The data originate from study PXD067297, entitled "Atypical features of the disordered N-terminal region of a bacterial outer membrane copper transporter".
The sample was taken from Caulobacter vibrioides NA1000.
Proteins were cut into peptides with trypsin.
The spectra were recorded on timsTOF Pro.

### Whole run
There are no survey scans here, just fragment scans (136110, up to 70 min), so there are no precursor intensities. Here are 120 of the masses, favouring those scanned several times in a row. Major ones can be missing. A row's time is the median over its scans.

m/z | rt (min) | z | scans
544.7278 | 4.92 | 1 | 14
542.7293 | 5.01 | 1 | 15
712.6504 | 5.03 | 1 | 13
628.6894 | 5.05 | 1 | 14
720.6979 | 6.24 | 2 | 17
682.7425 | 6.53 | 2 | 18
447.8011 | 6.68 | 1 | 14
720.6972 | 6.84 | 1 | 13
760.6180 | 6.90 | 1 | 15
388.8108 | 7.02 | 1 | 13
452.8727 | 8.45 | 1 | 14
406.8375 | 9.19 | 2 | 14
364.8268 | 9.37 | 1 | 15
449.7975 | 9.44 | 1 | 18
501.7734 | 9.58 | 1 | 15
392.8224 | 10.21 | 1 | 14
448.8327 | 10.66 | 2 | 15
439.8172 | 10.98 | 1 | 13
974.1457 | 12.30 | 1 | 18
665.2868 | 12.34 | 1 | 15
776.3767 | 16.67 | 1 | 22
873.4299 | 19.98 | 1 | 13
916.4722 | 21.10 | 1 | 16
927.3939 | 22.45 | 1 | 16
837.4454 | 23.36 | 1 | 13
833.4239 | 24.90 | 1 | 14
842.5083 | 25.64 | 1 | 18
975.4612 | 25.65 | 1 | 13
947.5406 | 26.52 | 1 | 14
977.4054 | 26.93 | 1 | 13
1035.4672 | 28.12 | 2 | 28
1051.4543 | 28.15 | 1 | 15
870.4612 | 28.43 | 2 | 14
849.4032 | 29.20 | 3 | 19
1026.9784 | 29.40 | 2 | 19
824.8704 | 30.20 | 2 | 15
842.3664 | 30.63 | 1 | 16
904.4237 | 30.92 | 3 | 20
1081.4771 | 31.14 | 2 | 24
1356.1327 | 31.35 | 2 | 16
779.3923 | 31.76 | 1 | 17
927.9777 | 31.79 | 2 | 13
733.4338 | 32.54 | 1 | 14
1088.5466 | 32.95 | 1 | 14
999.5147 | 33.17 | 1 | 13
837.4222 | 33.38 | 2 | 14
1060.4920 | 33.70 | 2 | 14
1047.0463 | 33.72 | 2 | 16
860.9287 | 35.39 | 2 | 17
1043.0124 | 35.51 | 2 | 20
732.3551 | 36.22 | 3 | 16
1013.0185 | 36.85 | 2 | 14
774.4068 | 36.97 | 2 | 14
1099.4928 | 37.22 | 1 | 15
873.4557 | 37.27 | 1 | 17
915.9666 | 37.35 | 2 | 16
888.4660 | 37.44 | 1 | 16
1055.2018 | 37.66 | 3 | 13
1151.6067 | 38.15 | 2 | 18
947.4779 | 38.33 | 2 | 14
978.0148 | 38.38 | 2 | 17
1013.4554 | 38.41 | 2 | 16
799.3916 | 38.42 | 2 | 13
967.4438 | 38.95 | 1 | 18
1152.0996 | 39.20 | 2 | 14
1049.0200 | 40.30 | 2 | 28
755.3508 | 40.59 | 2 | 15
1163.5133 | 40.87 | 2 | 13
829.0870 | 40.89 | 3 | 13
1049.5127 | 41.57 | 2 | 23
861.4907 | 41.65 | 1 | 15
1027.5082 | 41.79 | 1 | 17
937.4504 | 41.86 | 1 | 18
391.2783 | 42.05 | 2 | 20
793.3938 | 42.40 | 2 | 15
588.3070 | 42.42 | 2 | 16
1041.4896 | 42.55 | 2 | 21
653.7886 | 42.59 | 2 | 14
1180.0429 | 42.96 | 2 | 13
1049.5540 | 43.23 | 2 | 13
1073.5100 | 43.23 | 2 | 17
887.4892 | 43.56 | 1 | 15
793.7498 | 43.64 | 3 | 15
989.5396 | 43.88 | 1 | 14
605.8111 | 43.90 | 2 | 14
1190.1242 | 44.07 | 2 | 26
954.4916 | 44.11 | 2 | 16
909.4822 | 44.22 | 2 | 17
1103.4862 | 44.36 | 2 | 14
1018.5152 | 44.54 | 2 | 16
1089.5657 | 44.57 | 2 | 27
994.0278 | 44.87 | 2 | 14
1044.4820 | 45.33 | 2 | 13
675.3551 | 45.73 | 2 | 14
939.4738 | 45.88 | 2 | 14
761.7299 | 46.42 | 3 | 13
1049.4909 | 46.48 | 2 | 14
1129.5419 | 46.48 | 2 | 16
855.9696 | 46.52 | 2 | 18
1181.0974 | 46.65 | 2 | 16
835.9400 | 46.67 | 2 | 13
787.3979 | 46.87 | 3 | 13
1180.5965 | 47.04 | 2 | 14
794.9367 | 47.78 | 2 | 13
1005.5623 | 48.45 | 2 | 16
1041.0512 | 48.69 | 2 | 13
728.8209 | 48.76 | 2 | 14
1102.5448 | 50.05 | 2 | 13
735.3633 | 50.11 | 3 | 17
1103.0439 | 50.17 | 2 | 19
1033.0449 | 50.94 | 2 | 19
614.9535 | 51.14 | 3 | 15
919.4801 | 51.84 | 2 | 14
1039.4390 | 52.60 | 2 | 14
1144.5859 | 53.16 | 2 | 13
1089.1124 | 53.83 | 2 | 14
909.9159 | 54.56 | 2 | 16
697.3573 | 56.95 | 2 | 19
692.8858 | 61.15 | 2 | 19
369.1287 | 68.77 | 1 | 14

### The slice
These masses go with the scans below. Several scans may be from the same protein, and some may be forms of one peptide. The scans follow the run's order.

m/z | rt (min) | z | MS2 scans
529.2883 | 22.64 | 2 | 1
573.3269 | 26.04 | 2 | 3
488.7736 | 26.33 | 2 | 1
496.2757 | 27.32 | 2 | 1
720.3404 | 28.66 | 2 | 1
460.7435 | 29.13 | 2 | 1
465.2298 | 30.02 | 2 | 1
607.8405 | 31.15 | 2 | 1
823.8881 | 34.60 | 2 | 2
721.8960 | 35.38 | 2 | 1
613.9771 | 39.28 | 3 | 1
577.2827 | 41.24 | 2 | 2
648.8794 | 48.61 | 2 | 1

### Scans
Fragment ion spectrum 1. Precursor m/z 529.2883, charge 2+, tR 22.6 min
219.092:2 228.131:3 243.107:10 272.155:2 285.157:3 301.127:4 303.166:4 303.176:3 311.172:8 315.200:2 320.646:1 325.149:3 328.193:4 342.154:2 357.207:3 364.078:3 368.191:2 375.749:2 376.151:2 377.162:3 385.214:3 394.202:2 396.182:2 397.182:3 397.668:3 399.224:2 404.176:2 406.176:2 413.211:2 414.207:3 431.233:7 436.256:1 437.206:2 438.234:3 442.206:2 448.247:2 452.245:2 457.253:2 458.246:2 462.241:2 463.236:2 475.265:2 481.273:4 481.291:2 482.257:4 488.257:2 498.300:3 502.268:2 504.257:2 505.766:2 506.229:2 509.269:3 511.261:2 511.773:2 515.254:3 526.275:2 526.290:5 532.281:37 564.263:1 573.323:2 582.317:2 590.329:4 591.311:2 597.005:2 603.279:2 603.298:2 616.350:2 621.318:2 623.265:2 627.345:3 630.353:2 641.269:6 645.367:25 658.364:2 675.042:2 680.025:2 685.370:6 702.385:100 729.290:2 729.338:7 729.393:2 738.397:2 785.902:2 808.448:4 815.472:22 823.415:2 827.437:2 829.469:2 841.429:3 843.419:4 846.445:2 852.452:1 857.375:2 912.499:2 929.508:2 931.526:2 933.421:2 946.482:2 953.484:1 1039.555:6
Peak labels:
* 303.176 = y3 +AGR
* 431.233 = y4 +Q
* 532.281 = y5 +T
* 645.367 = y6 +L
* 702.385 = y7 +G
* 815.472 = y8 +L
* 929.508 = y9 +N
* 243.107 = b3 +GAN
* 413.211 = b5 +LG
* 526.290 = b6 +L
* 627.345 = b7 +T
* 414.207 = y4-NH3
* 515.254 = y5-NH3
* 685.370 = y7-NH3
* 912.499 = y9-NH3
* 396.182 = b5-NH3
* 509.269 = b6-NH3
* 498.300 = a6
* 228.131 = int. NL
* 285.157 = int. NLG
Leading candidate: GANLGLTQAGR - very strong
From: NAD-specific glutamate dehydrogenase GdhZ (gdhZ, A0A0H3C571)

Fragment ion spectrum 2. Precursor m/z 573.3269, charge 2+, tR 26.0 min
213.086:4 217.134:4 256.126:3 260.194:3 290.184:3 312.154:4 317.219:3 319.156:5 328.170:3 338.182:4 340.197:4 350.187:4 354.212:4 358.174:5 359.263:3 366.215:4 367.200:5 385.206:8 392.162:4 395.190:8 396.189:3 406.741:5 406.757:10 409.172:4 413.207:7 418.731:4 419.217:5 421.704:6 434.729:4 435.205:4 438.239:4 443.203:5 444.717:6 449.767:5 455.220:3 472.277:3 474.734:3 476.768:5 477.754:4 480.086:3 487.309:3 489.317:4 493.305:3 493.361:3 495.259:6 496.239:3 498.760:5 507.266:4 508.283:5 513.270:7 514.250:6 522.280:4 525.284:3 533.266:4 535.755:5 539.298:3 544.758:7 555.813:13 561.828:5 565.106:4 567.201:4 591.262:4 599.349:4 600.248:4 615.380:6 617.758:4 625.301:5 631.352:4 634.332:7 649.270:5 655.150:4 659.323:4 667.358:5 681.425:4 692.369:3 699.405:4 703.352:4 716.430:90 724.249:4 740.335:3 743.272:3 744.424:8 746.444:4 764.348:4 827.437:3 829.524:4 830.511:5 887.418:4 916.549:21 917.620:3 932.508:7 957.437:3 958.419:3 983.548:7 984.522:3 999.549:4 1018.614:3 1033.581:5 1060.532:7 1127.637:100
Peak labels:
* 260.194 = y2 +LK
* 359.263 = y3 +V
* 615.380 = y5 +QQ
* 716.430 = y6 +T
* 829.524 = y7 +I
* 916.549 = y8 +S
* 659.323 = b6
* 999.549 = b9 +QVL
* 699.405 = y6-NH3
* 406.741 = y7-NH3(2+)
* 449.767 = y8-H2O(2+)
* 213.086 = b2-NH3
* 413.207 = b4-NH3
* 513.270 = b5-H2O
* 514.250 = b5-NH3
Leading candidate: QTSITQQVLK - very strong
From: NAD-specific glutamate dehydrogenase GdhZ (gdhZ, A0A0H3C571)

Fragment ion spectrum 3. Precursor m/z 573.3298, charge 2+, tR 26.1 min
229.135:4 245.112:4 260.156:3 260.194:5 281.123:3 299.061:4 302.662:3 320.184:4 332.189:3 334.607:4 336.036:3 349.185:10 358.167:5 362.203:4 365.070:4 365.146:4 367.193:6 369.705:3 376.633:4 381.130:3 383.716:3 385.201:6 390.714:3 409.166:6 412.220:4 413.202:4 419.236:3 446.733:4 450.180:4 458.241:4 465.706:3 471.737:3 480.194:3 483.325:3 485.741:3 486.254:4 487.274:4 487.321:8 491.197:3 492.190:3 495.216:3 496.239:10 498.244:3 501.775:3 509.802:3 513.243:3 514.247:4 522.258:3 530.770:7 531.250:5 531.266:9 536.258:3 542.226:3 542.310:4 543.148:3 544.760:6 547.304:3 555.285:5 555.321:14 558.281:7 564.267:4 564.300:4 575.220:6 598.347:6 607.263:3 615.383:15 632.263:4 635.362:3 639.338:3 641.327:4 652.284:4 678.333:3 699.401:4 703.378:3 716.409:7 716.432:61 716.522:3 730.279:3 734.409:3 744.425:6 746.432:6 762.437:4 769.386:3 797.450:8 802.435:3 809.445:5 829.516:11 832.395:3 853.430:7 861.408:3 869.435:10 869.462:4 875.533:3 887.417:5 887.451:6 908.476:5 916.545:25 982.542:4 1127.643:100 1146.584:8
Same precursor as scan 2 and at about the same time. Recurring here: that scan's y2, y5, y6, y7 and y8.
Peak labels:
* 260.194 = y2 +LK
* 487.321 = y4 +QV
* 615.383 = y5 +Q
* 716.432 = y6 +T
* 829.516 = y7 +I
* 916.545 = y8 +S
* 598.347 = y5-NH3
* 699.401 = y6-NH3
* 412.220 = b4-H2O
* 413.202 = b4-NH3
* 514.247 = b5-NH3
* 641.327 = b6-H2O
* 769.386 = b7-H2O
* 869.435 = b8-NH3
Leading candidate: QTSITQQVLK - very strong
From: NAD-specific glutamate dehydrogenase GdhZ (gdhZ, A0A0H3C571)

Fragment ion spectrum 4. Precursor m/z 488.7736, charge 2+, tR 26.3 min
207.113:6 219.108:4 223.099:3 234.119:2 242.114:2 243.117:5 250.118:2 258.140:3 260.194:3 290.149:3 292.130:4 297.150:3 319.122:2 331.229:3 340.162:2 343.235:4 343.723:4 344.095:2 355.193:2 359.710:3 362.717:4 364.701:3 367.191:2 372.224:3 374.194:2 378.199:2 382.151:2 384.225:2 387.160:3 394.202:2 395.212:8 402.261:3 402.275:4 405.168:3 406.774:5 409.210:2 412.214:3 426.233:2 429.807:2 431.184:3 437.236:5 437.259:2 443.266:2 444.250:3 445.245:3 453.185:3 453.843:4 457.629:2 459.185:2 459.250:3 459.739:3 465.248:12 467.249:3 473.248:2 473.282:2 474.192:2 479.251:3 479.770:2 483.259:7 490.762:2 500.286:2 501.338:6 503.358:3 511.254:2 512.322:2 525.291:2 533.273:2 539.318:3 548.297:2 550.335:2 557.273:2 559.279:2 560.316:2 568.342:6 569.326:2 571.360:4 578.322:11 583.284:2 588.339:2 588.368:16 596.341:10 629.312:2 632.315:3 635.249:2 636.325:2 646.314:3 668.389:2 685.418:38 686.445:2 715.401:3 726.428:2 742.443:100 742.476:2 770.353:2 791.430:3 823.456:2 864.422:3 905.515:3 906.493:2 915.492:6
Peak labels:
* 260.194 = y2 +LK
* 331.229 = y3 +A
* 402.275 = y4 +A
* 501.338 = y5 +V
* 588.368 = y6 +S
* 685.418 = y7 +P
* 742.443 = y8 +G
* 905.515 = y9 +Y
* 292.130 = b3 +AYG
* 646.314 = b7
* 668.389 = y7-NH3
* 362.717 = y8-H2O(2+)
* 444.250 = y9-H2O(2+)
* 557.273 = b6-H2O
* 207.113 = a2
* 479.770 = parent-H2O(2+)
* 242.114 = int. GPS
* 426.233 = int. PSVAA
* 539.318 = int. PSVAAL
Leading candidate: AYGPSVAALK - very strong
From: NAD-specific glutamate dehydrogenase GdhZ (gdhZ, A0A0H3C571)

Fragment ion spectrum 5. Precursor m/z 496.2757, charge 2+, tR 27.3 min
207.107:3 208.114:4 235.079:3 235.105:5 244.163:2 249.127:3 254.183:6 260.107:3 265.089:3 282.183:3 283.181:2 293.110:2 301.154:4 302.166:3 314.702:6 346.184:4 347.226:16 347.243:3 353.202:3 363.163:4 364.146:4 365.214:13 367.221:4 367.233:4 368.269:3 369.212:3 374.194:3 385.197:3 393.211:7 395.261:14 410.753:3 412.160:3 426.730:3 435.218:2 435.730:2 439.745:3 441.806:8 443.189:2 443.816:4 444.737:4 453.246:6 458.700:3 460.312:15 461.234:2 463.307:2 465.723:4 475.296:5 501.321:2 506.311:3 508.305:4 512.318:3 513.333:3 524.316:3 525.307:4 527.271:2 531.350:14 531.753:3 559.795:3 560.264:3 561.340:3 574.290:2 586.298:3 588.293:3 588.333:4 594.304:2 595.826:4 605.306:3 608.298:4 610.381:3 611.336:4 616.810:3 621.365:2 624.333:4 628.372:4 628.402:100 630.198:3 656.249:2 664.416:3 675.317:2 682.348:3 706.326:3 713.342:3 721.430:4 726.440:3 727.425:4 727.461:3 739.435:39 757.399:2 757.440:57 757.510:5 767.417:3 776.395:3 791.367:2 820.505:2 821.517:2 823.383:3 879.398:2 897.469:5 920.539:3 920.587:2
Peak labels:
* 347.226 = y3 +LSK
* 460.312 = y4 +I
* 531.350 = y5 +A
* 628.402 = y6 +P
* 314.702 = y6(2+)
* 757.440 = y7 +E
* 235.105 = b2 +AY
* 364.146 = b3 +E
* 513.333 = y5-H2O
* 610.381 = y6-H2O
* 739.435 = y7-H2O
* 443.189 = b4-H2O
* 207.107 = a2
* 293.110 = int. YE
* 395.261 = int. PAIL
Leading candidate: AYEPAILSK - very strong
From: NAD-specific glutamate dehydrogenase GdhZ (gdhZ, A0A0H3C571)

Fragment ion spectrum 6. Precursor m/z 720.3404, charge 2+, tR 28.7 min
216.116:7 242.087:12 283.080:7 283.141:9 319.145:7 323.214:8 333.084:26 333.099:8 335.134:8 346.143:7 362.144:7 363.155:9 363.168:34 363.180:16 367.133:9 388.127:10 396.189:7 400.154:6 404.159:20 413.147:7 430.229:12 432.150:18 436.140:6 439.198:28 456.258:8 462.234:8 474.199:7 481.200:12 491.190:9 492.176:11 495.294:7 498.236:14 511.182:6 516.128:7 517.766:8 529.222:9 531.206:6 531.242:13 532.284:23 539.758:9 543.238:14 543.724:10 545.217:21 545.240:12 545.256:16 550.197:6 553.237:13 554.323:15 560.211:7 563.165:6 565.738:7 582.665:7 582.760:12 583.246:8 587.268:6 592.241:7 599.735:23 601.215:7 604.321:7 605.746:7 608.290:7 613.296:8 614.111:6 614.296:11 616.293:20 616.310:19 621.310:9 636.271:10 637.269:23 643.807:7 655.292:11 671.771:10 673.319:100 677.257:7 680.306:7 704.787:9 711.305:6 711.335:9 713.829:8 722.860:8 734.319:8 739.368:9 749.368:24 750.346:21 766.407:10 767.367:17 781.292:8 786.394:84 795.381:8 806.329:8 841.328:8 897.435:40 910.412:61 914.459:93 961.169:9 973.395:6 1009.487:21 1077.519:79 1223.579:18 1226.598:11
Peak labels:
* 430.229 = y4
* 545.256 = y5 +D
* 616.293 = y6 +A
* 673.319 = y7 +G
* 786.394 = y8 +L
* 914.459 = y9 +Q
* 1077.519 = y10 +Y
* 363.168 = b3 +TNF
* 767.367 = b6 +YQL
* 655.292 = y7-H2O
* 897.435 = y9-NH3
* 346.143 = b3-NH3
* 636.271 = b5-H2O
* 637.269 = b5-NH3
* 749.368 = b6-H2O
* 750.346 = b6-NH3
* 711.335 = parent-H2O(2+)
* 439.198 = int. FYQ
* 462.234 = int. YQLG
* 553.237 = int. NFYQ
Leading candidate: TNFYQLGADGEPK - very strong
From: NAD-specific glutamate dehydrogenase GdhZ (gdhZ, A0A0H3C571)

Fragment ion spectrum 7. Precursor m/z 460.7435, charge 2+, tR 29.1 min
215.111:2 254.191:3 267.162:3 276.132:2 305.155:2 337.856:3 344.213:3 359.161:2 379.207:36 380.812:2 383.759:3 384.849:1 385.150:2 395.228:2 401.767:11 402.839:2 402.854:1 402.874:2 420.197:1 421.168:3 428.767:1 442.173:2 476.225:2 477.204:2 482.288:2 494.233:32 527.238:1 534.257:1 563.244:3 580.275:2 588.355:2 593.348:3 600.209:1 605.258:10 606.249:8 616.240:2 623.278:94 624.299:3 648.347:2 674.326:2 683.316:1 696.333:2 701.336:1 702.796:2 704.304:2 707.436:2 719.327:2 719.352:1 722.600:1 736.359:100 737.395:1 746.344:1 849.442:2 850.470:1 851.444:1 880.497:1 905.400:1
Peak labels:
* 379.207 = y3 +GFR
* 494.233 = y4 +D
* 623.278 = y5 +E
* 736.359 = y6 +I
* 849.442 = y7 +L
* 476.225 = y4-H2O
* 477.204 = y4-NH3
* 605.258 = y5-H2O
* 606.249 = y5-NH3
* 719.327 = y6-NH3
Leading candidate: ALIEDGFR - very strong
From: NAD-specific glutamate dehydrogenase GdhZ (gdhZ, A0A0H3C571)

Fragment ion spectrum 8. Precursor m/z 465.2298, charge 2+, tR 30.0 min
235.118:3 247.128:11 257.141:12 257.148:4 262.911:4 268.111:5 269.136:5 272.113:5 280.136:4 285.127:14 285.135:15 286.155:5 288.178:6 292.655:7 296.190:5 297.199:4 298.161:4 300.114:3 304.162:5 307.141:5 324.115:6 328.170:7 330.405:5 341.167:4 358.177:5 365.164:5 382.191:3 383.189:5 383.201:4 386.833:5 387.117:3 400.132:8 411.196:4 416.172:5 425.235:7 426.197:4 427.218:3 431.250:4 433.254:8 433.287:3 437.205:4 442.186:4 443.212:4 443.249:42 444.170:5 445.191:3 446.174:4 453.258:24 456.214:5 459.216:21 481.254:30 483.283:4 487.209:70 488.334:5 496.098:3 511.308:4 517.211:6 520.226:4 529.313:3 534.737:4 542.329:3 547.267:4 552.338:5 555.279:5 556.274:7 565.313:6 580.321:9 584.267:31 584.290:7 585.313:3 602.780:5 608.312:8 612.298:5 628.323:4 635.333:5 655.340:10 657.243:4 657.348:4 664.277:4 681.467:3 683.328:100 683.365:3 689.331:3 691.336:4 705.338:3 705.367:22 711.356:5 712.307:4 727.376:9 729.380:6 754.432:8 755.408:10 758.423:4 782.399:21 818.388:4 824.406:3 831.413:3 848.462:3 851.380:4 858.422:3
Peak labels:
* 247.128 = y2 +VE
* 443.249 = y4 +PV
* 727.376 = y6 +FH
* 858.422 = y7 +M
* 487.209 = b4
* 584.267 = b5 +P
* 683.328 = b6 +V
* 782.399 = b7 +V
* 425.235 = y4-H2O
* 459.216 = a4
* 655.340 = a6
* 416.172 = int. MFH
* 433.254 = int. HPVV
* 481.254 = int. FHPV
Leading candidate: AMFHPVVE - very strong
From: NAD-specific glutamate dehydrogenase GdhZ (gdhZ, A0A0H3C571)

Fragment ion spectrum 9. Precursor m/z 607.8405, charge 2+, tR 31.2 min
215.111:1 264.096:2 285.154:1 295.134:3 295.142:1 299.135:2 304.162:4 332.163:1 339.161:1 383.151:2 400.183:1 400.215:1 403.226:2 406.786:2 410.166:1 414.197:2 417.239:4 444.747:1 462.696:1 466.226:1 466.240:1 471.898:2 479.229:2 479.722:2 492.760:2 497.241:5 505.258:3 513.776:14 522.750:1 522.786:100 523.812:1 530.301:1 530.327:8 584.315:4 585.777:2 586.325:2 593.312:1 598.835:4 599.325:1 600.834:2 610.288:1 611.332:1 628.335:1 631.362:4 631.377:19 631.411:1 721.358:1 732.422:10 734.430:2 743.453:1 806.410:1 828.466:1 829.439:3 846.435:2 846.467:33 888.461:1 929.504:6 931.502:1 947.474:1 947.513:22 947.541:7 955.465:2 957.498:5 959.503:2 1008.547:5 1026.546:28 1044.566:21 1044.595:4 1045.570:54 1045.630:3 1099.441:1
Peak labels:
* 304.162 = y2 +ER
* 417.239 = y3 +L
* 530.327 = y4 +L
* 631.377 = y5 +T
* 732.422 = y6 +T
* 846.467 = y7 +N
* 947.513 = y8 +T
* 1044.566 = y9 +P
* 522.786 = y9(2+)
* 400.215 = y3-NH3
* 829.439 = y7-NH3
* 929.504 = y8-H2O
* 1026.546 = y9-H2O
* 513.776 = y9-H2O(2+)
* 466.226 = b5-NH3
* 598.835 = parent-H2O(2+)
* 599.325 = parent-NH3(2+)
* 414.197 = int. PTNT
Leading candidate: GLPTNTTLLER - very strong
From: NAD-specific glutamate dehydrogenase GdhZ (gdhZ, A0A0H3C571)

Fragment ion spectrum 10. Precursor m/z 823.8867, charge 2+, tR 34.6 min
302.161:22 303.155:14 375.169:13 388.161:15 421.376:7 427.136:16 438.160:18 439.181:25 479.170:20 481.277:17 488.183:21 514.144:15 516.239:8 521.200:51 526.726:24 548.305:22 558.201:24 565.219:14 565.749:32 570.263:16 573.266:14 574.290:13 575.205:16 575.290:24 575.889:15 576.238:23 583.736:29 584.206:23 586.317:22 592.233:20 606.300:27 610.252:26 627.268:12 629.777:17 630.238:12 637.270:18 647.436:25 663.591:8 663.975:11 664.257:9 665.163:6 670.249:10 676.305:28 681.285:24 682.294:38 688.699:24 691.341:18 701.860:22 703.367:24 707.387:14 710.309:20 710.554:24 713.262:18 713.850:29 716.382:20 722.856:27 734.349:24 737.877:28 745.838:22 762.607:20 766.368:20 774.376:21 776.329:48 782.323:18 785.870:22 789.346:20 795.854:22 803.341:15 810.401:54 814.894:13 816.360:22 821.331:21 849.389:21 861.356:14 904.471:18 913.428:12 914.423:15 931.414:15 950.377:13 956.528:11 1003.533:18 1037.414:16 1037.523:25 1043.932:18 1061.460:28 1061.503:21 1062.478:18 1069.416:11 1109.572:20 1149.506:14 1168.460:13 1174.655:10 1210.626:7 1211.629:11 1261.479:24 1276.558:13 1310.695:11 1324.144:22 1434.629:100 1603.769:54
Peak labels:
* 734.349 = y5
* 849.389 = y6 +D
* 1061.460 = y8 +PD
* 1276.558 = y10 +QS
* 682.294 = y11(2+) +S
* 1434.629 = y12 +A
* 586.317 = b6
* 913.428 = b9 +PDD
* 565.749 = y9-H2O(2+)
* 629.777 = y10-H2O(2+)
* 481.277 = b5-H2O
* 814.894 = parent-H2O(2+)
Leading candidate: IVASQSPDDPWFER - moderate
From: NAD-specific glutamate dehydrogenase GdhZ (gdhZ, A0A0H3C571), if the peptide is right

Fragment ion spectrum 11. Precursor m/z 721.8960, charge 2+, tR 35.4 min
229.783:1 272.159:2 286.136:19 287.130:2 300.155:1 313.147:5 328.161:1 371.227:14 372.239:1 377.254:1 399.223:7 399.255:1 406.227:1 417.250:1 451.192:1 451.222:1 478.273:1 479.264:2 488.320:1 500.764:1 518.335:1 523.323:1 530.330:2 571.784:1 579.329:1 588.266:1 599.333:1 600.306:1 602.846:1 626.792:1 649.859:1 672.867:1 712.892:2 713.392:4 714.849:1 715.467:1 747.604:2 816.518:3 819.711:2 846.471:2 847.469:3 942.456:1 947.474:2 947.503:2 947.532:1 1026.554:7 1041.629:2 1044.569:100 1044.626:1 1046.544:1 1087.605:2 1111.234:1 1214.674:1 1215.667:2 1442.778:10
Compared with scan 9, this peptide measures about 228.11 Da heavier. Recurring here: that scan's y3, y4, y7, y8 and y9.
Peak labels:
* 417.250 = y3 +LER
* 530.330 = y4 +L
* 846.471 = y7 +NTT
* 947.503 = y8 +T
* 1044.569 = y9 +P
* 579.329 = y10(2+) +L
* 1214.674 = y11 +G
* 286.136 = b3 +VEG
* 399.223 = b4 +L
* 1026.554 = b10
* 287.130 = y2-NH3
* 599.333 = y11-NH3(2+)
* 478.273 = b5-H2O
* 371.227 = a4
* 712.892 = parent-H2O(2+)
* 713.392 = parent-NH3(2+)
* 1442.778 = parent
* 300.155 = int. EGL
* 1215.667 = y11 M+1
Leading candidate: VEGLPTNTTLLER - very strong
From: NAD-specific glutamate dehydrogenase GdhZ (gdhZ, A0A0H3C571)

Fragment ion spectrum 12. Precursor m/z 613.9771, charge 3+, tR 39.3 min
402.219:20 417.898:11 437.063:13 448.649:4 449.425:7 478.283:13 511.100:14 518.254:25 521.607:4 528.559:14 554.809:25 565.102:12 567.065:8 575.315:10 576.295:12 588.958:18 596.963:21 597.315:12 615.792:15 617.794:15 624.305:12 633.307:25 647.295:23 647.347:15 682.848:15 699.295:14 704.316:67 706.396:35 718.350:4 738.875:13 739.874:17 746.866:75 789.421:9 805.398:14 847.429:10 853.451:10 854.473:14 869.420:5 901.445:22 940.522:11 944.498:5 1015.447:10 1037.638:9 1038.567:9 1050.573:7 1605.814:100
Peak labels:
* 518.254 = y4
* 647.295 = y5 +E
* 704.316 = y6 +G
* 633.307 = y11(2+)
* 746.866 = y13(2+) +QV
* 1605.814 = y14 +I
* 575.315 = b5
* 597.315 = b11(2+)
* 624.305 = y11-H2O(2+)
Leading candidate: SFIQVHLDPVGEDRVE - strong
From: NAD-specific glutamate dehydrogenase GdhZ (gdhZ, A0A0H3C571)

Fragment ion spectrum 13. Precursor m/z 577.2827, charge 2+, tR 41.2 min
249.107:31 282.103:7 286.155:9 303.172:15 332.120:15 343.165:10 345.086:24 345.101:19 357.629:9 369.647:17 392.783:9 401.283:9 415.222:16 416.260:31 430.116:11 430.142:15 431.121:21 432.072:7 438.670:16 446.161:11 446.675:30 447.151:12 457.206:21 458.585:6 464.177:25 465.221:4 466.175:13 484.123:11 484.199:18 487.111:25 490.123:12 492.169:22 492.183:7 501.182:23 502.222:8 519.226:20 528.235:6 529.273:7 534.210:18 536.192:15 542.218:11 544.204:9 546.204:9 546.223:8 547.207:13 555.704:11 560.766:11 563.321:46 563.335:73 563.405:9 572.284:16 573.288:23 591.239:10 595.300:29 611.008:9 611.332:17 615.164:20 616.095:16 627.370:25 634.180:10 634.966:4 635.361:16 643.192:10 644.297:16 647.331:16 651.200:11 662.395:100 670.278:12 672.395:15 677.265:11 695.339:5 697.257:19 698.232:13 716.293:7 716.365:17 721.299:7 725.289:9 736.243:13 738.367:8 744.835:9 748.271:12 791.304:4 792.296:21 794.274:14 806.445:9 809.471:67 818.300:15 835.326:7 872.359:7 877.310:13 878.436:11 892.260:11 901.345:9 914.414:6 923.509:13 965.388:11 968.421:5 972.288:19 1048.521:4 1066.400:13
Peak labels:
* 303.172 = y3 +GAR
* 416.260 = y4 +L
* 563.335 = y5 +F
* 662.395 = y6 +V
* 809.471 = y7 +F
* 923.509 = y8 +N
* 345.101 = b3 +DDN
* 492.169 = b4 +F
* 591.239 = b5 +V
* 286.155 = y3-NH3
* 464.177 = a4
Leading candidate: DDNFVFLGAR - very strong
From: NAD-specific glutamate dehydrogenase GdhZ (gdhZ, A0A0H3C571)

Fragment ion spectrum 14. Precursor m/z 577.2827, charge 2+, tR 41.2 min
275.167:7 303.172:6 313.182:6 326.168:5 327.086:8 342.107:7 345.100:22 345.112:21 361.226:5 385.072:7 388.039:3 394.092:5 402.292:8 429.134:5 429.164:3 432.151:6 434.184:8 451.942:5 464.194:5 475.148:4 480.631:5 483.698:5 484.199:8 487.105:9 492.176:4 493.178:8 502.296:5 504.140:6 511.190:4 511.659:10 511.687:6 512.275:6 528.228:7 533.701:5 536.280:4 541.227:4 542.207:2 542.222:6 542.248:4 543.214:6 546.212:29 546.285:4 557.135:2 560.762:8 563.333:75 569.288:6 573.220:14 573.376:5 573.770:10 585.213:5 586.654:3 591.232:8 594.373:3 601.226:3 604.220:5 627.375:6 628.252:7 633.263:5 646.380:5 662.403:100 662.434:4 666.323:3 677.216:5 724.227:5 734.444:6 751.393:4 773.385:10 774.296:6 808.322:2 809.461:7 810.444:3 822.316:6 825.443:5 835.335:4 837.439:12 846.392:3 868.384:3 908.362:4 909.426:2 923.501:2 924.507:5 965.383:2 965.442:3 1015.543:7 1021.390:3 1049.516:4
Same precursor as scan 13 and at about the same time. Recurring here: that scan's b3, b4, b5, y3, y5, y6, y7 and y8.
Peak labels:
* 303.172 = y3 +GAR
* 563.333 = y5 +FL
* 662.403 = y6 +V
* 809.461 = y7 +F
* 923.501 = y8 +N
* 345.100 = b3 +DDN
* 492.176 = b4 +F
* 591.232 = b5 +V
* 327.086 = b3-H2O
* 475.148 = b4-NH3
* 573.220 = b5-H2O
Leading candidate: DDNFVFLGAR - very strong
From: NAD-specific glutamate dehydrogenase GdhZ (gdhZ, A0A0H3C571)

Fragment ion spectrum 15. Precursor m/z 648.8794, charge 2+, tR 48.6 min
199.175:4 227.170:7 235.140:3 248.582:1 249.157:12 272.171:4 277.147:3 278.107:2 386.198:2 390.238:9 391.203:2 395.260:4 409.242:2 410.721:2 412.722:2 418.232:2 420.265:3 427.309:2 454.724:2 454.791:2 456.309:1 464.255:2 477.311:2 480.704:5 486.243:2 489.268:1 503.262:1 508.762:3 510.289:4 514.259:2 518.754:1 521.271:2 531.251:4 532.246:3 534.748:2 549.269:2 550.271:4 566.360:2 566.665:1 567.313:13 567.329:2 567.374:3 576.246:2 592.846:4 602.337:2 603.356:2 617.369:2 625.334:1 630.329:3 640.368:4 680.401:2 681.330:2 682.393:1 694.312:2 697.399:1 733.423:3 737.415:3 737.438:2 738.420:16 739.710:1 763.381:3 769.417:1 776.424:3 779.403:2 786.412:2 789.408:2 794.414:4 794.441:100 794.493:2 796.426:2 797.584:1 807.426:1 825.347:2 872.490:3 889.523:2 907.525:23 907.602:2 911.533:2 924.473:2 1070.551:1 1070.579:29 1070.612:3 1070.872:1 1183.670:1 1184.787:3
Peak labels:
* 409.242 = y3 +YVK
* 510.289 = y4 +T
* 567.313 = y5 +G
* 680.401 = y6 +I
* 737.415 = y7 +G
* 794.441 = y8 +G
* 907.525 = y9 +L
* 1070.579 = y10 +Y
* 1183.670 = y11 +L
* 390.238 = b3 +LLY
* 617.369 = b6 +LGG
* 776.424 = y8-H2O
* 889.523 = y9-H2O
* 640.368 = parent-NH3(2+)
Leading candidate: LLYLGGIGTYVK - very strong
From: NAD-specific glutamate dehydrogenase GdhZ (gdhZ, A0A0H3C571)

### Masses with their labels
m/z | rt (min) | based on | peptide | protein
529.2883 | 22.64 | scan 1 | GANLGLTQAGR | gdhZ
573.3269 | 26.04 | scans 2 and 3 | QTSITQQVLK | gdhZ
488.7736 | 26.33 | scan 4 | AYGPSVAALK | gdhZ
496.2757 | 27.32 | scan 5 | AYEPAILSK | gdhZ
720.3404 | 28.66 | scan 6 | TNFYQLGADGEPK | gdhZ
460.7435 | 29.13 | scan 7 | ALIEDGFR | gdhZ
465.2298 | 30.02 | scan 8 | AMFHPVVE | gdhZ
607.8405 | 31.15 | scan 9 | GLPTNTTLLER | gdhZ
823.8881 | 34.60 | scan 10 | IVASQSPDDPWFER (uncertain) | gdhZ, if the peptide is right
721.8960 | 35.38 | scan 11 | VEGLPTNTTLLER | gdhZ
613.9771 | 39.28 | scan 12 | SFIQVHLDPVGEDRVE | gdhZ
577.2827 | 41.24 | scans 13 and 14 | DDNFVFLGAR | gdhZ
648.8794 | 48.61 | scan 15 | LLYLGGIGTYVK | gdhZ

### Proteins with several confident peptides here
- Scans 1, 2, 3, 4, 5, 6, 7, 8, 9, 11, 12, 13, 14 and 15: 12 peptides of NAD-specific glutamate dehydrogenase GdhZ (gdhZ, A0A0H3C571). These scans cover residues 118-125, 132-147, 205-214, 253-261, 577-584, 746-758, 1083-1094, 1126-1136, 1241-1253, 1418-1427 and 1533-1542 of its 1607 residues. Scan 10 may belong here too.